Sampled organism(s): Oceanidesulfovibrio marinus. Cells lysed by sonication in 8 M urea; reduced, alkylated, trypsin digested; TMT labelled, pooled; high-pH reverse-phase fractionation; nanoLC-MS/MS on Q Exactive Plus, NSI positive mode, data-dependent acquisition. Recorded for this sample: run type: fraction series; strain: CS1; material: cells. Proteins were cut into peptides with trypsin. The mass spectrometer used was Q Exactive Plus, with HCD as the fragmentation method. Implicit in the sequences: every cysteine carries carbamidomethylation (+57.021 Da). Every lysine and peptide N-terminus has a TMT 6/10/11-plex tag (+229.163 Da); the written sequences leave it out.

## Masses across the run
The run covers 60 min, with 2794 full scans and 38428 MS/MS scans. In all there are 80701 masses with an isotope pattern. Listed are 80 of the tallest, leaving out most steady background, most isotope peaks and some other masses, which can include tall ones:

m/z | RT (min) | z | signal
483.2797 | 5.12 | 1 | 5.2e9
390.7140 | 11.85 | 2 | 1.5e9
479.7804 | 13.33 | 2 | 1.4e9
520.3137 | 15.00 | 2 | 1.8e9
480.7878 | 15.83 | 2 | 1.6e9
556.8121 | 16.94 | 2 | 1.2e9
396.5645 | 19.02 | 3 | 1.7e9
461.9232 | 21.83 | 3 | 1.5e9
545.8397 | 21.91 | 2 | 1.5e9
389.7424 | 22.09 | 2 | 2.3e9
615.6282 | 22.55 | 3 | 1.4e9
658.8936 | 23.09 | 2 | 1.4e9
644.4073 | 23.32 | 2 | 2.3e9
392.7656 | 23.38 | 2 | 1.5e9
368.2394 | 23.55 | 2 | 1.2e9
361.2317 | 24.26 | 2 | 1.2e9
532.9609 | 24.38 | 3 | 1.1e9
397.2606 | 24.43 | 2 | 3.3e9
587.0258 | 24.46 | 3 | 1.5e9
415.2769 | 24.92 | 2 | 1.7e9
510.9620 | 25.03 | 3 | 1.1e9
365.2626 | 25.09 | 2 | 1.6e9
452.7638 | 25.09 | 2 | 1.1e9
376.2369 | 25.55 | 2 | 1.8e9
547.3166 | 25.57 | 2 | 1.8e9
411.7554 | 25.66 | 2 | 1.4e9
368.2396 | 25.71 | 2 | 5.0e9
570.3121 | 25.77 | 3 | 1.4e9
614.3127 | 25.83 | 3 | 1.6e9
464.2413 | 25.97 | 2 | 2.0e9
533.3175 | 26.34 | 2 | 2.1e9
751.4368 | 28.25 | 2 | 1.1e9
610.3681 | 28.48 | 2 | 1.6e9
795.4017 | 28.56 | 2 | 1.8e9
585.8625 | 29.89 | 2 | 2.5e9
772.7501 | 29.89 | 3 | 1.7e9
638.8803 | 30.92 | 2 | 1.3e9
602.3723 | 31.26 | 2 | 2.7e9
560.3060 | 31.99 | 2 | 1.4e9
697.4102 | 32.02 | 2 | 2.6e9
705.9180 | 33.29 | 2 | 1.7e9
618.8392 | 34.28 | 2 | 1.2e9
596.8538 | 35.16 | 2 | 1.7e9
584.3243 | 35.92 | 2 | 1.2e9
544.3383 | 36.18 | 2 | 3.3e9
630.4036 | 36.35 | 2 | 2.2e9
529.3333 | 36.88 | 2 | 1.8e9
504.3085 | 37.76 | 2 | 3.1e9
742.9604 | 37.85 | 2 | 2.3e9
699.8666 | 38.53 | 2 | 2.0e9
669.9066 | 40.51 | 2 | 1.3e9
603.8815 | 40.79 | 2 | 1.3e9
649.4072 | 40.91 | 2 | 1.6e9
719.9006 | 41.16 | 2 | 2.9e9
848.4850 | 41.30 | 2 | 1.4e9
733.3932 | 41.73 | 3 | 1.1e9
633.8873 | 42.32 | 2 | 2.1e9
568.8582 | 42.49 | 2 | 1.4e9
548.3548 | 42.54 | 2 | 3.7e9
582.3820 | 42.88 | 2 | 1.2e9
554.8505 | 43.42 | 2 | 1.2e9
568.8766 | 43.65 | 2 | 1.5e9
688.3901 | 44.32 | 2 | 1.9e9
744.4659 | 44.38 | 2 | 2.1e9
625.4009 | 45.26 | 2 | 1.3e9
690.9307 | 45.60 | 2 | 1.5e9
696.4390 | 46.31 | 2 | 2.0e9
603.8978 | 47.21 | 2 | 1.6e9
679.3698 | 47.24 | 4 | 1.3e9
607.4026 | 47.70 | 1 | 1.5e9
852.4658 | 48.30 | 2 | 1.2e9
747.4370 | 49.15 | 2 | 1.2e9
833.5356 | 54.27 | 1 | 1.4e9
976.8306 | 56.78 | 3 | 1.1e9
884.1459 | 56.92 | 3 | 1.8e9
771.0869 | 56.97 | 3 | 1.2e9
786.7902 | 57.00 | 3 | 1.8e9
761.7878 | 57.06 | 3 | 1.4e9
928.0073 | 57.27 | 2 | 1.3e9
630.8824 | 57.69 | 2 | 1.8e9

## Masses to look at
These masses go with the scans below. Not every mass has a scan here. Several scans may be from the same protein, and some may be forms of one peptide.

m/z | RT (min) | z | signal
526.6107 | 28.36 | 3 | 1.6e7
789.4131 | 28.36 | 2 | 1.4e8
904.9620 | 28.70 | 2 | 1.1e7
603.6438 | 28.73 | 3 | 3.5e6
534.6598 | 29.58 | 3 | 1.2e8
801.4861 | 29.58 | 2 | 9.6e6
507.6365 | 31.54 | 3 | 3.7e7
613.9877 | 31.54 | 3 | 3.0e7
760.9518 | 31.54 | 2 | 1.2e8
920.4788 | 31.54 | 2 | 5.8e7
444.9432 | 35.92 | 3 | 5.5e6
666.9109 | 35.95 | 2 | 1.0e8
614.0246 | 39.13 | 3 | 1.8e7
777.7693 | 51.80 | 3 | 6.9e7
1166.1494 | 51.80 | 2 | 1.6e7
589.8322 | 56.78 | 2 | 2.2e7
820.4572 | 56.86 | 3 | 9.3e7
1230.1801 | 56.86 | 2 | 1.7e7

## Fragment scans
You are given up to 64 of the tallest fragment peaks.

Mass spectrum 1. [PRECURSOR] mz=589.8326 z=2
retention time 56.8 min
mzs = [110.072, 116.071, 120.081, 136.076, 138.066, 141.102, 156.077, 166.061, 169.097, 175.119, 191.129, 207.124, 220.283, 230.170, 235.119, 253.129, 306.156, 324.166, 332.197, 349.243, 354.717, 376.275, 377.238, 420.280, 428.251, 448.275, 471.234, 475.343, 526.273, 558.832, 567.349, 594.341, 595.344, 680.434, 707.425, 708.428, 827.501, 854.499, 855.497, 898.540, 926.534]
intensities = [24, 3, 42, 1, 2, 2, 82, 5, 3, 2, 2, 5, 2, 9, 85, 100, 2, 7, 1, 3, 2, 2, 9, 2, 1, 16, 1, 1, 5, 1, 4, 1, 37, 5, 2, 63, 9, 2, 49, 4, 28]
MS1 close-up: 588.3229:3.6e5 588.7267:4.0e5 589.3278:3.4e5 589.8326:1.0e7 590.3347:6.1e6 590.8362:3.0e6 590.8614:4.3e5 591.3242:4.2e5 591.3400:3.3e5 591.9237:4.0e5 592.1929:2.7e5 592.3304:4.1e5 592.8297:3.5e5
Fragment annotation:
Imm-H 110.072
Imm-F 120.081
y_1-H2O 138.066
int(AP-CO) 141.102
y_1 156.077
int(AP) 169.097
whole tag 230.170
y_2-H2O 235.119
y_2 253.129
y_3-H2O 306.156
y_3 324.166
int(AFL) 332.197
a_1 349.243
b_1 377.238
a_2 420.280
b_2 448.275
y_4 471.234
a_3 567.349
b_3 595.344
a_4 680.434
b_4 708.428
a_5 827.501
b_5 855.497
a_6 898.540
b_6 926.534
Leading candidate: FAFLFAPH
Certainty: firm, 99%

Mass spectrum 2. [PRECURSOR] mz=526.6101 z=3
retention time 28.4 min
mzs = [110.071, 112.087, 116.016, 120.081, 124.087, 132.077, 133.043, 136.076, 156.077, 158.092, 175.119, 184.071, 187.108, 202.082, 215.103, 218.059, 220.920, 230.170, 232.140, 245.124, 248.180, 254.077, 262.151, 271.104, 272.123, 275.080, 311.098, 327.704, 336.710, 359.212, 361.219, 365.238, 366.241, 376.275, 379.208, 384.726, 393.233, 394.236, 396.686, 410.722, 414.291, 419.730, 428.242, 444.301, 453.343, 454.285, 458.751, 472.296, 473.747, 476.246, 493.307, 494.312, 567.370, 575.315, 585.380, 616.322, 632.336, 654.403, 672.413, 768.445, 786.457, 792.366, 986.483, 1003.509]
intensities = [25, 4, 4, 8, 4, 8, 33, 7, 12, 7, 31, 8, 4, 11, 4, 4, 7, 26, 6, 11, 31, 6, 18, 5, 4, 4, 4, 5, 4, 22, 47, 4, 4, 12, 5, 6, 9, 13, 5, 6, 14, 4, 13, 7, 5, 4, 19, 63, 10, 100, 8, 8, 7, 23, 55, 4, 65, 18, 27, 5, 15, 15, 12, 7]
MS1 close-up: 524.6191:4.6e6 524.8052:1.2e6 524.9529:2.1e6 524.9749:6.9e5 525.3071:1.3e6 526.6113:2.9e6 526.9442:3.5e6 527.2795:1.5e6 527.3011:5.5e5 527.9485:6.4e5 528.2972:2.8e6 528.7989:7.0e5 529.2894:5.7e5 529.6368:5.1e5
Fragment annotation:
Imm-R-NH3 112.087
Imm-C(cam) 133.043
y_1-NH3 158.092
y_1 175.119
int(SN-H2O) 184.071
int(VS) 187.108
int(SN) 202.082
int(VD) 215.103
int(CG) 218.059
whole tag 230.170
y_2-NH3 245.124
y_2 262.151
int(GVD) 272.123
int(NC) 275.080
b_1 359.212
y_3 361.219
y_7^2+ 396.686
a_2 444.301
b_2-H2O 454.285
b_2 472.296
y_4 476.246
b_3-H2O 567.370
y_5 575.315
b_3 585.380
y_6 632.336
b_4-H2O 654.403
b_4 672.413
b_5-H2O 768.445
b_5 786.457
y_7 792.366
b_7-NH3 986.483
b_7 1003.509
Leading candidate: EILSNCGVDVSR
Certainty: firm, 99%

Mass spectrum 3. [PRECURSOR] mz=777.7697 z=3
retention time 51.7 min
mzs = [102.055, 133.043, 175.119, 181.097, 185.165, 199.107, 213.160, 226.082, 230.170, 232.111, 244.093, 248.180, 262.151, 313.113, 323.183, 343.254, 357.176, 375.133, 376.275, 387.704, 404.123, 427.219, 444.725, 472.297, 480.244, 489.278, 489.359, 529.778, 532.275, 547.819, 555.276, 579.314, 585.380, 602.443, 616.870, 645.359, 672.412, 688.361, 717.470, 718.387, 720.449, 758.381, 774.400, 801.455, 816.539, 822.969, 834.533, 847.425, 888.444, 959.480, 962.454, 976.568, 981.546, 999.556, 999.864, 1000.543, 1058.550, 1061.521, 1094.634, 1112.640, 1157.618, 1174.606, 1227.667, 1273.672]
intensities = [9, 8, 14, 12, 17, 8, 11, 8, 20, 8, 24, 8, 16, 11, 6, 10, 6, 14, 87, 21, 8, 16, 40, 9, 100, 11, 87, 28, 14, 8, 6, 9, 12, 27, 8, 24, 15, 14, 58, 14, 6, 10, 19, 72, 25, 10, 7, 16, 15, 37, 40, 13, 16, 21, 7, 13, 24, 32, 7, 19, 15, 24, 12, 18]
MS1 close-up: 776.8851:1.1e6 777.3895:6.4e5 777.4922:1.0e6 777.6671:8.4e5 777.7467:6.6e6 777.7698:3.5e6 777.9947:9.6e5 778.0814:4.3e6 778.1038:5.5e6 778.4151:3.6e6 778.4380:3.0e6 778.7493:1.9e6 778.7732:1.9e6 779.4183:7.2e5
Fragment annotation:
Imm-E 102.055
Imm-C(cam) 133.043
whole tag 230.170
b_1 343.254
int(IDQ) 357.176
int(CVD) 375.133
y_1 376.275
int(DQC) 404.123
int(ISEP) 427.219
b_2 472.297
y_2 489.359
int(PTIDQ) 555.276
b_3 585.380
y_3 602.443
b_4 672.412
y_4 717.470
b_5 801.455
y_5 816.539
y_6 976.568
b_7-H2O 981.546
b_7 999.556
b_8-H2O 1094.634
b_8 1112.640
b_9 1227.667
Leading candidate: IEISEPTIDQCVDILK
Certainty: firm, 99%
Probable co-eluting peptide: GMNIENAVVIVDETQNLSR (3+, m/z 777.74): y_1 175.119, y_2 262.151, y_4 489.278, b_3 532.275, b_4 645.359, y_6 718.387, b_5 774.400, y_7 847.425, b_6 888.444, b_7 959.480, y_8 962.454, b_8 1058.550, y_9 1061.521, b_9 1157.618, y_10 1174.606, y_11 1273.672

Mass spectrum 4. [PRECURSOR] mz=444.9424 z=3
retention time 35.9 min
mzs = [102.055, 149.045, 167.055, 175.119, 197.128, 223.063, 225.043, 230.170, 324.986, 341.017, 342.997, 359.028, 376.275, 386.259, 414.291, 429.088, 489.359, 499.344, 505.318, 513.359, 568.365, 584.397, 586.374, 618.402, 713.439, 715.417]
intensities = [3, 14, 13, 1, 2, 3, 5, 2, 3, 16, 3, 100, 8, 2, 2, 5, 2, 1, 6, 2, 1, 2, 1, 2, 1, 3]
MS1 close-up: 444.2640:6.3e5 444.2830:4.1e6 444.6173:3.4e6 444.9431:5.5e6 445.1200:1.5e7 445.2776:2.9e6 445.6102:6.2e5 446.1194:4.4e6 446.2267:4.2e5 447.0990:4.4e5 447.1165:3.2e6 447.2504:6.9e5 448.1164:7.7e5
Fragment annotation:
Imm-E 102.055
whole tag 230.170
y_1 376.275
b_2 386.259
b_3 499.344
y_2 505.318
b_4-H2O 568.365
b_4 586.374
y_3 618.402
b_5 715.417
Leading candidate: GVISELEK
Certainty: good, 90%

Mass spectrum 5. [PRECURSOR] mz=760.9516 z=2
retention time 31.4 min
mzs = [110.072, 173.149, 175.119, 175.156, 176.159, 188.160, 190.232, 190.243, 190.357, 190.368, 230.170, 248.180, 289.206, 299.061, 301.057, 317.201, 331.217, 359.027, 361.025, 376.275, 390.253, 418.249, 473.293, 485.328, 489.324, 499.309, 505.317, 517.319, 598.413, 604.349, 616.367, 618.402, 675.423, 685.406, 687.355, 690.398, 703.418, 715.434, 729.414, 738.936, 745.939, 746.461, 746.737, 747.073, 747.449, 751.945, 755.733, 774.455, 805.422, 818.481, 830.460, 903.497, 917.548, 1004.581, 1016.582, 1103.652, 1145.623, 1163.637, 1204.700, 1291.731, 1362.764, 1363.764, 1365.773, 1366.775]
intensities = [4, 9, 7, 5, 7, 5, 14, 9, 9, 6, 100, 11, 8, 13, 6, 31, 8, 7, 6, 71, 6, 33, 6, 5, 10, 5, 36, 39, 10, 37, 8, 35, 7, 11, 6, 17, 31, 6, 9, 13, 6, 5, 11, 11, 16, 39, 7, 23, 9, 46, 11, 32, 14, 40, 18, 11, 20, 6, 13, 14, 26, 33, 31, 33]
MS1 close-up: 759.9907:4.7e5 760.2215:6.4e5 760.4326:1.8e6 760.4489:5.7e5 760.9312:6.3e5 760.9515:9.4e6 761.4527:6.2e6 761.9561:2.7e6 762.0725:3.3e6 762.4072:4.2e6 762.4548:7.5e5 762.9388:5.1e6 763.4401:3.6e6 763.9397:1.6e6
Fragment annotation:
whole tag 230.170
a_1 289.206
b_1 317.201
y_1 376.275
a_2 390.253
b_2 418.249
a_3 489.324
b_3-H2O 499.309
y_2 505.317
b_3 517.319
b_4 604.349
y_3 618.402
a_5 675.423
b_5-H2O 685.406
b_5 703.418
a_6 746.461
y_4 747.449
parent-H2O^2+ 751.945
b_6 774.455
y_5 818.481
b_7 903.497
y_6 917.548
y_7 1004.581
b_8 1016.582
y_8 1103.652
b_9 1145.623
y_9 1204.700
Leading candidate: STVSVAEIEK
Certainty: firm, 99%

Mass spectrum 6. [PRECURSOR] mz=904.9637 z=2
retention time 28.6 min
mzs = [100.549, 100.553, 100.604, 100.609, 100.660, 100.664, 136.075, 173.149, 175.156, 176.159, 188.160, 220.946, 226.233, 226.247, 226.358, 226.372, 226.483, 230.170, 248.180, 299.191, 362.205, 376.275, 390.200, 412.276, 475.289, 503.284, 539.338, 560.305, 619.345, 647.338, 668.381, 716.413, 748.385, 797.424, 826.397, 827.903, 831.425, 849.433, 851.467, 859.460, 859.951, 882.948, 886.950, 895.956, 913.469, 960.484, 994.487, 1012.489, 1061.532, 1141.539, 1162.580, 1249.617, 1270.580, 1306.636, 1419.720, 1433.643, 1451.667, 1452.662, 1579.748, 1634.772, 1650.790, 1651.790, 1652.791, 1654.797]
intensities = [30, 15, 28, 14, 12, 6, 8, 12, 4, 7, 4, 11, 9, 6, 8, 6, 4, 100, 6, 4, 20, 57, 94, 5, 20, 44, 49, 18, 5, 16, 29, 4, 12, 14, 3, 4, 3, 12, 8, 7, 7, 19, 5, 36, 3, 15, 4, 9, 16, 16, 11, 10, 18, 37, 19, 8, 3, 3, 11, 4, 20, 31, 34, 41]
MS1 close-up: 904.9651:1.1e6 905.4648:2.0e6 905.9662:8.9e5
Fragment annotation:
Imm-Y 136.075
whole tag 230.170
a_1 362.205
y_1 376.275
b_1 390.200
a_2 475.289
b_2 503.284
y_2 539.338
b_3 560.305
a_4 619.345
b_4 647.338
y_3 668.381
b_5 748.385
y_4 797.424
b_6-H2O 831.425
b_6 849.433
parent-H2O^2+ 895.956
y_5 960.484
b_7-H2O 994.487
b_7 1012.489
y_6 1061.532
b_8 1141.539
y_7 1162.580
y_8 1249.617
b_9 1270.580
y_9 1306.636
y_10 1419.720
b_10 1433.643
Leading candidate: CIGSTTYEEYK
Certainty: firm, 99%

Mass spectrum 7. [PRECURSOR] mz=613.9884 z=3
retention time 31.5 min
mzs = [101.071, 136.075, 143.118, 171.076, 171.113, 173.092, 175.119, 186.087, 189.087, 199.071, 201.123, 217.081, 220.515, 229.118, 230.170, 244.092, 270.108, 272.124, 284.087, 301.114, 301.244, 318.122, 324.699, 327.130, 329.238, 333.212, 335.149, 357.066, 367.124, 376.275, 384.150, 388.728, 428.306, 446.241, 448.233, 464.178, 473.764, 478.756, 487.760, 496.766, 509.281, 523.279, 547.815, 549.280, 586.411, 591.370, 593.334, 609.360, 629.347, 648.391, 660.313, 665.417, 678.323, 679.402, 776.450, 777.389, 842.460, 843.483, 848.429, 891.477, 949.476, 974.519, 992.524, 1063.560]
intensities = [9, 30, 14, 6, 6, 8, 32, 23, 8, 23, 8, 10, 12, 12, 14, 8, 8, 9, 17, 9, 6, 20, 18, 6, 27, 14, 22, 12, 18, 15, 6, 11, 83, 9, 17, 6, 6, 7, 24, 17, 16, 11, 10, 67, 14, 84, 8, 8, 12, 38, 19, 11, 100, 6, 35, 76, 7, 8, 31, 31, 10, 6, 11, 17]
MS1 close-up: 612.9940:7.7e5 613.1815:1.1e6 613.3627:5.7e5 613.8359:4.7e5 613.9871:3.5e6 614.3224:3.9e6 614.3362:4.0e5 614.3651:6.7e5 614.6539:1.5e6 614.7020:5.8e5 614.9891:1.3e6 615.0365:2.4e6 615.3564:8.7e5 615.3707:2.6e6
Fragment annotation:
Imm-Q 101.071
Imm-Y 136.075
int(AV-CO) 143.118
int(AV) 171.113
int(TA) 173.092
y_1 175.119
int(GQ) 186.087
int(DT-CO) 189.087
int(DT-H2O) 199.071
int(VE-CO) 201.123
int(DT) 217.081
int(VE) 229.118
whole tag 230.170
int(QD) 244.092
int(GQD) 301.114
a_1 301.244
y_2-NH3 318.122
b_1 329.238
y_2 335.149
b_2 428.306
y_3 448.233
int(YGQD) 464.178
y_4 549.280
b_3 591.370
b_4 648.391
y_5-H2O 660.313
y_5 678.323
b_5 776.450
y_6 777.389
y_7 848.429
b_6 891.477
y_8 949.476
b_7-H2O 974.519
b_7 992.524
b_8 1063.560
Leading candidate: VVYGQDTAVETICR
Certainty: firm, 99%

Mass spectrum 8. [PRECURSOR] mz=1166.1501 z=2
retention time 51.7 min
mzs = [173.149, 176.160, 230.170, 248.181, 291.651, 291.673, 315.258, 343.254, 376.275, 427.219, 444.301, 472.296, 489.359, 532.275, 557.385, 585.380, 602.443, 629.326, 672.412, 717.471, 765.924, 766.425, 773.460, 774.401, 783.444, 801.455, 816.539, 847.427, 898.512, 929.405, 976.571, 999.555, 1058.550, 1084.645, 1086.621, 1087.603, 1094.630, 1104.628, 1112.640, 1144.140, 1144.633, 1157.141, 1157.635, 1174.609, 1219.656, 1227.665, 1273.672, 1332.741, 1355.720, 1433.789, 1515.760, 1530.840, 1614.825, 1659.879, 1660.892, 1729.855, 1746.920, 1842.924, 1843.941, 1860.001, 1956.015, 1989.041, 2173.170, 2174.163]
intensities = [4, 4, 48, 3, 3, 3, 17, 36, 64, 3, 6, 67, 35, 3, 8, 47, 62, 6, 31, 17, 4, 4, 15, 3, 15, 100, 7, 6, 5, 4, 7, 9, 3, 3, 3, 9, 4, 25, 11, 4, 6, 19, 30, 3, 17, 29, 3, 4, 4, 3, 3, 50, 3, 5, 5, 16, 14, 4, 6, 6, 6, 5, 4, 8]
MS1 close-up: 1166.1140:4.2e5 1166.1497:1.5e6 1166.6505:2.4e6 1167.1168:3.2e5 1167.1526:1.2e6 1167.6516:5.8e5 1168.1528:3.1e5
The same neutral mass as scan 3, at another charge and at about the same time. Shared peaks include that scan's b_8, b_9, y_1, y_2, y_3, y_4, y_5 and y_6.
Fragment annotation:
whole tag 230.170
a_1 315.258
b_1 343.254
y_1 376.275
int(ISEP) 427.219
a_2 444.301
b_2 472.296
y_2 489.359
a_3 557.385
b_3 585.380
y_3 602.443
b_4 672.412
y_4 717.471
y_11^2+ 765.924
y_11^2+ iso1 766.425
a_5 773.460
b_5-H2O 783.444
b_5 801.455
y_5 816.539
b_6 898.512
y_6 976.571
b_7 999.555
a_8 1084.645
y_7-H2O 1086.621
y_7-NH3 1087.603
b_8-H2O 1094.630
y_7 1104.628
b_8 1112.640
parent-H2O^2+ 1157.141
parent-NH3^2+ 1157.635
y_8 1219.656
b_9 1227.665
y_9 1332.741
b_10 1355.720
y_10 1433.789
b_11 1515.760
y_11 1530.840
b_12 1614.825
y_12 1659.879
y_12 iso1 1660.892
b_13 1729.855
y_13 1746.920
b_14 1842.924
b_14 iso1 1843.941
y_14 1860.001
b_15 1956.015
y_15 1989.041
Leading candidate: IEISEPTIDQCVDILK
Certainty: firm, 99%
Probable co-eluting peptide: GMNIENAVVIVDETQNLSR (2+, m/z 1166.11): b_3 532.275, b_5 774.401, y_7 847.427, b_8 1058.550, y_10 1174.609, y_11 1273.672

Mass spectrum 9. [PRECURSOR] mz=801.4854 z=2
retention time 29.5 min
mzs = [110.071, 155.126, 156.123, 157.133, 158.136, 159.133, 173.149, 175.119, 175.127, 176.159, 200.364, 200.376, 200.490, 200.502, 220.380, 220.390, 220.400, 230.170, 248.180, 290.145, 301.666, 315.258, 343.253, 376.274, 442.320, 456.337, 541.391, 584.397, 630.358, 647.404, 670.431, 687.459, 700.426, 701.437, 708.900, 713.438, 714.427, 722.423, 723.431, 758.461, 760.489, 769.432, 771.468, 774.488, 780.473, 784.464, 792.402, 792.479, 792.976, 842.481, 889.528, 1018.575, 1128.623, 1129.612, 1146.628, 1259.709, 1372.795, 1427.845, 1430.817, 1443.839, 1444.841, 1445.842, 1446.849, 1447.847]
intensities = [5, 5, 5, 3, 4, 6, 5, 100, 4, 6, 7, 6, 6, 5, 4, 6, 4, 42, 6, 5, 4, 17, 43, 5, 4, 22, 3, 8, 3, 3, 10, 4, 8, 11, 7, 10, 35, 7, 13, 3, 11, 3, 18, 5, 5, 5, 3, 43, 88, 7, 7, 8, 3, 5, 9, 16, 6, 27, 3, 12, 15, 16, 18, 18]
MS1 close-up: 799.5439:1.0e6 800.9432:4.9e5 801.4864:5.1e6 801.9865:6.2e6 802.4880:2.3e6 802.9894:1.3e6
Fragment annotation:
y_1 175.119
whole tag 230.170
y_2 290.145
a_1 315.258
b_1 343.253
b_2 456.337
b_3 584.397
y_8^2+ 630.358
y_3 647.404
b_4 713.438
b_8^2+ 714.427
y_4 760.489
parent-H2O^2+ 792.479
parent-NH3^2+ 792.976
b_5 842.481
y_5 889.528
y_6 1018.575
y_7-H2O 1128.623
y_7-NH3 1129.612
y_7 1146.628
y_8 1259.709
b_8 1427.845
Leading candidate: LLQEEIKDR
Certainty: firm, 99%

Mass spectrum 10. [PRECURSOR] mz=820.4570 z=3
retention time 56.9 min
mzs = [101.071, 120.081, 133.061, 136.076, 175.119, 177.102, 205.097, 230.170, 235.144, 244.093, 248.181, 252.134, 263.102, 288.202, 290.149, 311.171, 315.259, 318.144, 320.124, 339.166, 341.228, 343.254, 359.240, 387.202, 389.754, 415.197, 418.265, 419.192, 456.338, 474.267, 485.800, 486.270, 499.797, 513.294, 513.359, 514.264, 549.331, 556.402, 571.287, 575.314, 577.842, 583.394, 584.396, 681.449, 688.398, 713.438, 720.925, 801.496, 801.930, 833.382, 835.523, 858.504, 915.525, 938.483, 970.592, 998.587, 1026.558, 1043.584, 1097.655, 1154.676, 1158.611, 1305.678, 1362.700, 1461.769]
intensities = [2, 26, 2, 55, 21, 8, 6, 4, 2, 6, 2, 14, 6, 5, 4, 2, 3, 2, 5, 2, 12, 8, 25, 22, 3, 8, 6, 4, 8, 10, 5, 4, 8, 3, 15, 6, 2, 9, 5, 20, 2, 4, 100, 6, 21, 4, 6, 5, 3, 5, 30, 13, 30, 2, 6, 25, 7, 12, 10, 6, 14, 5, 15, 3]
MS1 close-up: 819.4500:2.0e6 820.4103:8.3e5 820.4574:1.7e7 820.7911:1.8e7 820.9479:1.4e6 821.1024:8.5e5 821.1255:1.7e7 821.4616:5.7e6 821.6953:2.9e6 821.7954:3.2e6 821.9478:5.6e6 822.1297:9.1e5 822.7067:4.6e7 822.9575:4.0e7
Fragment annotation:
Imm-Q 101.071
Imm-F 120.081
Imm-Y 136.076
y_1 175.119
int(GF-CO) 177.102
int(GF) 205.097
whole tag 230.170
int(DQ) 244.093
int(PPG) 252.134
int(FD) 263.102
y_2 288.202
a_1 315.259
int(PGY) 318.144
int(GFD) 320.124
y_3-H2O 341.228
b_1 343.254
y_3 359.240
int(PPGY) 415.197
int(VGFD) 419.192
b_2 456.338
y_4 474.267
y_10-H2O^2+ 513.294
b_3 513.359
int(PPGYV) 514.264
a_4 556.402
int(PPGYVG) 571.287
y_5 575.314
b_4 584.396
b_5 681.449
y_6 688.398
b_7 835.523
y_8 858.504
y_9 915.525
y_18^2+ 938.483
a_8 970.592
b_8 998.587
y_10-NH3 1026.558
y_10 1043.584
b_9 1097.655
b_10 1154.676
y_11 1158.611
y_12 1305.678
y_13 1362.700
y_14 1461.769
Leading candidate: LIGAPPGYVGFDQGGLLTDAIR
Certainty: firm, 99%

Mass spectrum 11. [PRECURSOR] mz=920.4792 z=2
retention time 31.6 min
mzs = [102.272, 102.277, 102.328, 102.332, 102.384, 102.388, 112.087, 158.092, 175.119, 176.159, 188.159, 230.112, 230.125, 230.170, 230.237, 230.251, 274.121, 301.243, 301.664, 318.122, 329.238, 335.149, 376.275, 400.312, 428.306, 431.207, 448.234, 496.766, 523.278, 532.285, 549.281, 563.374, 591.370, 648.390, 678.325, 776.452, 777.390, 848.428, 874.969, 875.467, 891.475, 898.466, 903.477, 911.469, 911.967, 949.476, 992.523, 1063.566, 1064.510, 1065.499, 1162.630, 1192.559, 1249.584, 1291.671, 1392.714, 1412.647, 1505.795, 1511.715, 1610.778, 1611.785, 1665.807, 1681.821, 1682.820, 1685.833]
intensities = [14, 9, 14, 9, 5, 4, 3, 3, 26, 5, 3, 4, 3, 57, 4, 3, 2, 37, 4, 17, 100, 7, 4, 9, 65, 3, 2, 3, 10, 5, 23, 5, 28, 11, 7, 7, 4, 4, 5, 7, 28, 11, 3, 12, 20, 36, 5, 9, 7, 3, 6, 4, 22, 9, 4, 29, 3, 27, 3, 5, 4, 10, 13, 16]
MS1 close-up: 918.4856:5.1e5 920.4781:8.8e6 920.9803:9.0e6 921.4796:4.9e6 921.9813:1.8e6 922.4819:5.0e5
The same neutral mass as scan 7, at another charge and at about the same time. The peaks in common include that scan's y_1, y_2, y_3, y_4, y_5, y_6, y_7 and y_8.
Fragment annotation:
Imm-R-NH3 112.087
y_1-NH3 158.092
y_1 175.119
whole tag 230.170
int(IC) 274.121
a_1 301.243
y_2-NH3 318.122
b_1 329.238
y_2 335.149
a_2 400.312
b_2 428.306
y_3-NH3 431.207
y_3 448.234
y_4 549.281
a_3 563.374
b_3 591.370
b_4 648.390
y_5 678.325
b_5 776.452
y_6 777.390
y_7 848.428
b_6 891.475
parent-H2O^2+ 911.469
parent-NH3^2+ 911.967
y_8 949.476
b_7 992.523
b_8 1063.566
y_9 1064.510
b_9 1162.630
y_10 1192.559
y_11 1249.584
b_10 1291.671
b_11 1392.714
y_12 1412.647
b_12 1505.795
y_13 1511.715
Leading candidate: VVYGQDTAVETICR
Certainty: firm, 99%

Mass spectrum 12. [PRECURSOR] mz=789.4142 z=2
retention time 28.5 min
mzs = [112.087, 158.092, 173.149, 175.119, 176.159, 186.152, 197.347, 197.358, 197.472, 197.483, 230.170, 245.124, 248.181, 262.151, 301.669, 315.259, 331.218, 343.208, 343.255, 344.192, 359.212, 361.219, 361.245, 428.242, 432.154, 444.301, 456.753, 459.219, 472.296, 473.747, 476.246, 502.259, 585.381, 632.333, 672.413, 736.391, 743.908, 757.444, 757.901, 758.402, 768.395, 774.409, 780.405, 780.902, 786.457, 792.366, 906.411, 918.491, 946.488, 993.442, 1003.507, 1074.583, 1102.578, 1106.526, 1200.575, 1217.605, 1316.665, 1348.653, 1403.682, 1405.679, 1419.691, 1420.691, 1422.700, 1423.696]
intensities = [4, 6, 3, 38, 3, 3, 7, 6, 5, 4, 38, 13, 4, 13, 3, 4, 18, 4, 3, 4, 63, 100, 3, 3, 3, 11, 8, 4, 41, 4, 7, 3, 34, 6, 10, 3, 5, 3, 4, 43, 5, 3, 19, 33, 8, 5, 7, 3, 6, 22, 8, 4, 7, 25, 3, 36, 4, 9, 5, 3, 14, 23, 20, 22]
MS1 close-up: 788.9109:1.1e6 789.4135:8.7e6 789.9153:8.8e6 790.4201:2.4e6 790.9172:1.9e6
The same neutral mass as scan 2, in a different charge state and at about the same time. Shared peaks include scan 2's b_5, b_7, y_1, y_2, y_3, y_4, y_6 and y_7.
Fragment annotation:
Imm-R-NH3 112.087
y_1-NH3 158.092
y_1 175.119
whole tag 230.170
y_2-NH3 245.124
y_2 262.151
a_1 331.218
y_3-H2O 343.208
y_3-NH3 344.192
b_1 359.212
y_3 361.219
int(CGVD) 432.154
a_2 444.301
y_4-NH3 459.219
b_2 472.296
y_4 476.246
b_3 585.381
y_6 632.333
b_4 672.413
parent-H2O^2+ 780.405
parent-NH3^2+ 780.902
b_5 786.457
y_7 792.366
y_8 906.411
a_6 918.491
b_6 946.488
y_9 993.442
b_7 1003.507
a_8 1074.583
b_8 1102.578
y_10 1106.526
b_9-NH3 1200.575
b_9 1217.605
b_10 1316.665
Leading candidate: EILSNCGVDVSR
Certainty: firm, 99%

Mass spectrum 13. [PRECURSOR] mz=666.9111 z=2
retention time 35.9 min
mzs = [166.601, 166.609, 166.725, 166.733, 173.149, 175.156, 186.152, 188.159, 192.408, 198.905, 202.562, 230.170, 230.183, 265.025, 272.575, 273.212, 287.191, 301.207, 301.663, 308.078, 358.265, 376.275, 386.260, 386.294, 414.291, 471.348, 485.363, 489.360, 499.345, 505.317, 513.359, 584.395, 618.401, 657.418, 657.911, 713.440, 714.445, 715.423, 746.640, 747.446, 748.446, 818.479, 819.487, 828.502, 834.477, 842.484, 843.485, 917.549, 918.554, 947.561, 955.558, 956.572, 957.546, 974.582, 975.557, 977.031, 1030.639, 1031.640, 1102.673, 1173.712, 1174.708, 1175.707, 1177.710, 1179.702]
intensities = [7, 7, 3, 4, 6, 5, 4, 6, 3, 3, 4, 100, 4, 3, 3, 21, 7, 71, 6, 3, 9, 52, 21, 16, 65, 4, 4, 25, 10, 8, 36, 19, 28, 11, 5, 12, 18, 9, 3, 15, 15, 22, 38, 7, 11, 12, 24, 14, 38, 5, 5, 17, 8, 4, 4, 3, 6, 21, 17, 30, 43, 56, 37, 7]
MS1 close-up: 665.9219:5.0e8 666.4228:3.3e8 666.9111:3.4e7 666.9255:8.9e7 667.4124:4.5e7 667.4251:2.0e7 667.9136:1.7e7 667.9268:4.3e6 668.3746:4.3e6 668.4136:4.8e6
The same neutral mass as scan 4, in a different charge state and at about the same time. Recurring here: that scan's b_2, b_3, b_5, y_1, y_2 and y_3.
Fragment annotation:
whole tag 230.170
b_1 287.191
a_2 358.265
y_1 376.275
b_2 386.260
a_3 471.348
b_3 499.345
y_2 505.317
y_3 618.401
parent-H2O^2+ 657.911
b_5 715.423
y_4 747.446
b_6 828.502
y_5 834.477
y_6 947.561
b_7 957.546
Leading candidate: GVISELEK
Certainty: firm, 99%

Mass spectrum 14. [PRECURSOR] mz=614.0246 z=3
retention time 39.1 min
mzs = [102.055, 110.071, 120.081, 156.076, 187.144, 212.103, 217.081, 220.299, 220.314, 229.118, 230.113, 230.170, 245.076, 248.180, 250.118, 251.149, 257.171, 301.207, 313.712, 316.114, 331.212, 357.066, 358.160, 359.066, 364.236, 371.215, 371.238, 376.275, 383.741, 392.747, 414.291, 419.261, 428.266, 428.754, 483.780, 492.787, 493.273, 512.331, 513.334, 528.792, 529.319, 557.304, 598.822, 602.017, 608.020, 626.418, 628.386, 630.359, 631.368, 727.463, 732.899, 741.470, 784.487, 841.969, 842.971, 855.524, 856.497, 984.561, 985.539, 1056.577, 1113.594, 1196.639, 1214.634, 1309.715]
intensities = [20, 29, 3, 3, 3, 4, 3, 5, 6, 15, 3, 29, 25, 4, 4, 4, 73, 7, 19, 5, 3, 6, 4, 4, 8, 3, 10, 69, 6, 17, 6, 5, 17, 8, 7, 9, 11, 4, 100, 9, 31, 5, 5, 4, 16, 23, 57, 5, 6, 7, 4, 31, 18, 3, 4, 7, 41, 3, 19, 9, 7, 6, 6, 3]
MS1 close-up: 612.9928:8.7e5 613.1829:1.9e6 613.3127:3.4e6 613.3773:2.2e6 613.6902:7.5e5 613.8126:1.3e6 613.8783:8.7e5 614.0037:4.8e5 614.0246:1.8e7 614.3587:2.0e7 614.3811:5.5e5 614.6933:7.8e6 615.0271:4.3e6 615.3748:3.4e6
Fragment annotation:
Imm-E 102.055
Imm-H 110.071
int(AGT-H2O) 212.103
int(DE-CO) 217.081
int(ID) 229.118
int(AGT) 230.113
whole tag 230.170
int(DE) 245.076
int(LH) 251.149
y_2^2+ 257.171
b_1 301.207
y_3^2+ 313.712
int(DEA) 316.114
int(IDE) 358.160
y_4^2+ 364.236
y_1 376.275
y_5-H2O^2+ 383.741
y_5^2+ 392.747
b_2 414.291
y_6-H2O^2+ 419.261
y_6^2+ 428.266
y_7-H2O^2+ 483.780
y_7^2+ 492.787
y_2 513.334
b_3 529.319
parent-H2O^3+ 608.020
y_3 626.418
b_4 628.386
y_4 727.463
b_12^2+ 732.899
b_5 741.470
y_5 784.487
y_6 855.524
b_6 856.497
y_7 984.561
b_7 985.539
b_8 1056.577
b_9 1113.594
b_10-H2O 1196.639
b_10 1214.634
b_11-H2O 1309.715
Leading candidate: AIDVIDEAGTLHK
Certainty: firm, 99%

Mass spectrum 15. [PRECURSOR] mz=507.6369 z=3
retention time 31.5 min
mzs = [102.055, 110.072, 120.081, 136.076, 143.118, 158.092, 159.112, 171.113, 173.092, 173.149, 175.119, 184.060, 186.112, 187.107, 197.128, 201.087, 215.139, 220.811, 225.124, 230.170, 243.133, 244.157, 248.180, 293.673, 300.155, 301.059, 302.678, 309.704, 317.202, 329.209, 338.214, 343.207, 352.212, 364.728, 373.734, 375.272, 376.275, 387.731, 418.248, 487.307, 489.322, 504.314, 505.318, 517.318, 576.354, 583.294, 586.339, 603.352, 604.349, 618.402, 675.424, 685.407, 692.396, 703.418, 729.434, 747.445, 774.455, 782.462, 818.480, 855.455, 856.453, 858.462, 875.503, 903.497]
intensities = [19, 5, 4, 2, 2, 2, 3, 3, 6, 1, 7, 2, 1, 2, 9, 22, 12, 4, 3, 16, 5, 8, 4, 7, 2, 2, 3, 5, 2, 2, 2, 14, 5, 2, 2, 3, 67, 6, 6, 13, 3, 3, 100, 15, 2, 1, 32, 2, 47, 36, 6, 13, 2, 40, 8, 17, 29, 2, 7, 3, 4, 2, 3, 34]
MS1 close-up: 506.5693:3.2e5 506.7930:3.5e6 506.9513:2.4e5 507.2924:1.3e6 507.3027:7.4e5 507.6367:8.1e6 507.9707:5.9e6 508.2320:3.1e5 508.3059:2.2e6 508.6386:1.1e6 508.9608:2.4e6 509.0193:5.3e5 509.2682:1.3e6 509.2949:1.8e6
Same neutral mass as scan 5, in a different charge state and at about the same time. The peaks in common include scan 5's b_5, b_6, b_7, y_1, y_2, y_3, y_4 and y_5.
Fragment annotation:
Imm-E 102.055
int(VA-CO) 143.118
int(VS-CO) 159.112
int(VA) 171.113
int(AE-CO) 173.092
int(VS) 187.107
int(AE) 201.087
int(EI-CO) 215.139
int(EI-H2O) 225.124
whole tag 230.170
int(EI) 243.133
y_2-H2O^2+ 244.157
int(VAE) 300.155
y_3^2+ 309.704
b_1 317.202
y_1 376.275
b_2 418.248
y_2-H2O 487.307
a_3 489.322
y_2 505.318
b_3 517.318
a_4 576.354
b_4-H2O 586.339
b_4 604.349
y_3 618.402
a_5 675.424
b_5-H2O 685.407
b_5 703.418
y_4-H2O 729.434
y_4 747.445
b_6 774.455
y_5 818.480
a_7 875.503
b_7 903.497
Leading candidate: STVSVAEIEK
Certainty: firm, 99%

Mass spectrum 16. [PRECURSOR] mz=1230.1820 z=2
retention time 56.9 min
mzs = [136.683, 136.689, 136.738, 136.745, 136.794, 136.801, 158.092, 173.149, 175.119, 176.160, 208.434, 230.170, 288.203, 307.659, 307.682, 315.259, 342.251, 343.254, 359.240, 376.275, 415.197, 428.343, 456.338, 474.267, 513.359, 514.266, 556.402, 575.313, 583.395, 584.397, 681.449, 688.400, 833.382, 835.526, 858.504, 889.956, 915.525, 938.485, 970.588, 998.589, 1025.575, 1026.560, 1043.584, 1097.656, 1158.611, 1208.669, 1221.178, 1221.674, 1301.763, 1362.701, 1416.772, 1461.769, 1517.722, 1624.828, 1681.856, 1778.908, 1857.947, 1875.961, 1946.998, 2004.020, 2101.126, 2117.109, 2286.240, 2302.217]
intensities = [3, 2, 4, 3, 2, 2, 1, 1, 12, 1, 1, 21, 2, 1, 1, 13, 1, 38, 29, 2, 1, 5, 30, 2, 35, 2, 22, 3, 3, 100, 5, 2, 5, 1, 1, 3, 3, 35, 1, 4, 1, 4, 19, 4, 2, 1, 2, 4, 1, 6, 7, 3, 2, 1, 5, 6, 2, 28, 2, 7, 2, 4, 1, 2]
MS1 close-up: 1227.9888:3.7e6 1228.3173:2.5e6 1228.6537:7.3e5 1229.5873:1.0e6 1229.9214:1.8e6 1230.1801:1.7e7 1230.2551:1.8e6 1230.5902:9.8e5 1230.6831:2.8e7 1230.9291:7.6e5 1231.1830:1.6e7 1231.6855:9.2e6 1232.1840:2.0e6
The same neutral mass as scan 10, in a different charge state and at about the same time. The peaks in common include that scan's y_6, y_8, y_9, y_10, y_11, y_13, y_14 and y_18^2+.
Fragment annotation:
y_1-NH3 158.092
y_1 175.119
whole tag 230.170
y_2 288.203
a_1 315.259
b_1 343.254
y_3 359.240
int(PPGY) 415.197
a_2 428.343
b_2 456.338
y_4 474.267
b_3 513.359
int(PPGYV) 514.266
a_4 556.402
y_5 575.313
b_4 584.397
b_5 681.449
y_6 688.400
b_7 835.526
y_8 858.504
y_17^2+ 889.956
y_9 915.525
y_18^2+ 938.485
a_8 970.588
b_8 998.589
y_10-H2O 1025.575
y_10-NH3 1026.560
y_10 1043.584
b_9 1097.656
y_11 1158.611
parent-H2O^2+ 1221.178
parent-NH3^2+ 1221.674
y_13 1362.701
b_12 1416.772
y_14 1461.769
y_15 1624.828
y_16 1681.856
y_17 1778.908
y_18-H2O 1857.947
y_18 1875.961
y_19 1946.998
y_20 2004.020
b_19 2101.126
y_21 2117.109
Leading candidate: LIGAPPGYVGFDQGGLLTDAIR
Certainty: firm, 99%

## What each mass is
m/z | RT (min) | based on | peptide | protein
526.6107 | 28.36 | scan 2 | EILSNCGVDVSR | clpA
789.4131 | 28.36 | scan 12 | EILSNCGVDVSR | clpA
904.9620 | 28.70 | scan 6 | CIGSTTYEEYK | clpA
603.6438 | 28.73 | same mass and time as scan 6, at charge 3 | CIGSTTYEEYK | clpA
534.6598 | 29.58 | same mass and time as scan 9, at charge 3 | LLQEEIKDR | clpA
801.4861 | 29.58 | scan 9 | LLQEEIKDR | clpA
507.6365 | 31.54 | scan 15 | STVSVAEIEK | clpA
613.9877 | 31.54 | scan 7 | VVYGQDTAVETICR | clpA
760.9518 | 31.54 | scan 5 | STVSVAEIEK | clpA
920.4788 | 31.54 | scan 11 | VVYGQDTAVETICR | clpA
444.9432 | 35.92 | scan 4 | GVISELEK | clpA
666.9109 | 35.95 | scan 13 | GVISELEK | clpA
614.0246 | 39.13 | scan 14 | AIDVIDEAGTLHK | clpA
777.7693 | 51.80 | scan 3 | IEISEPTIDQCVDILK | clpA
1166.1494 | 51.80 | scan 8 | IEISEPTIDQCVDILK | clpA
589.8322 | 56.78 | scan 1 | FAFLFAPH | trpD
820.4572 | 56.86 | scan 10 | LIGAPPGYVGFDQGGLLTDAIR | clpA
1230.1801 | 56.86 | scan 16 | LIGAPPGYVGFDQGGLLTDAIR | clpA

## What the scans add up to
- Scans 2, 3, 4, 5, 6, 7, 8, 9, 10, 11, 12, 13, 14, 15 and 16: 9 peptides of ATP-dependent Clp protease ATP-binding subunit ClpA (clpA, A0A6P1ZJ79). These scans cover residues 42-53, 270-277, 319-329, 345-360, 399-411, 418-427, 458-471, 532-553 and 709-717 of its 778 residues.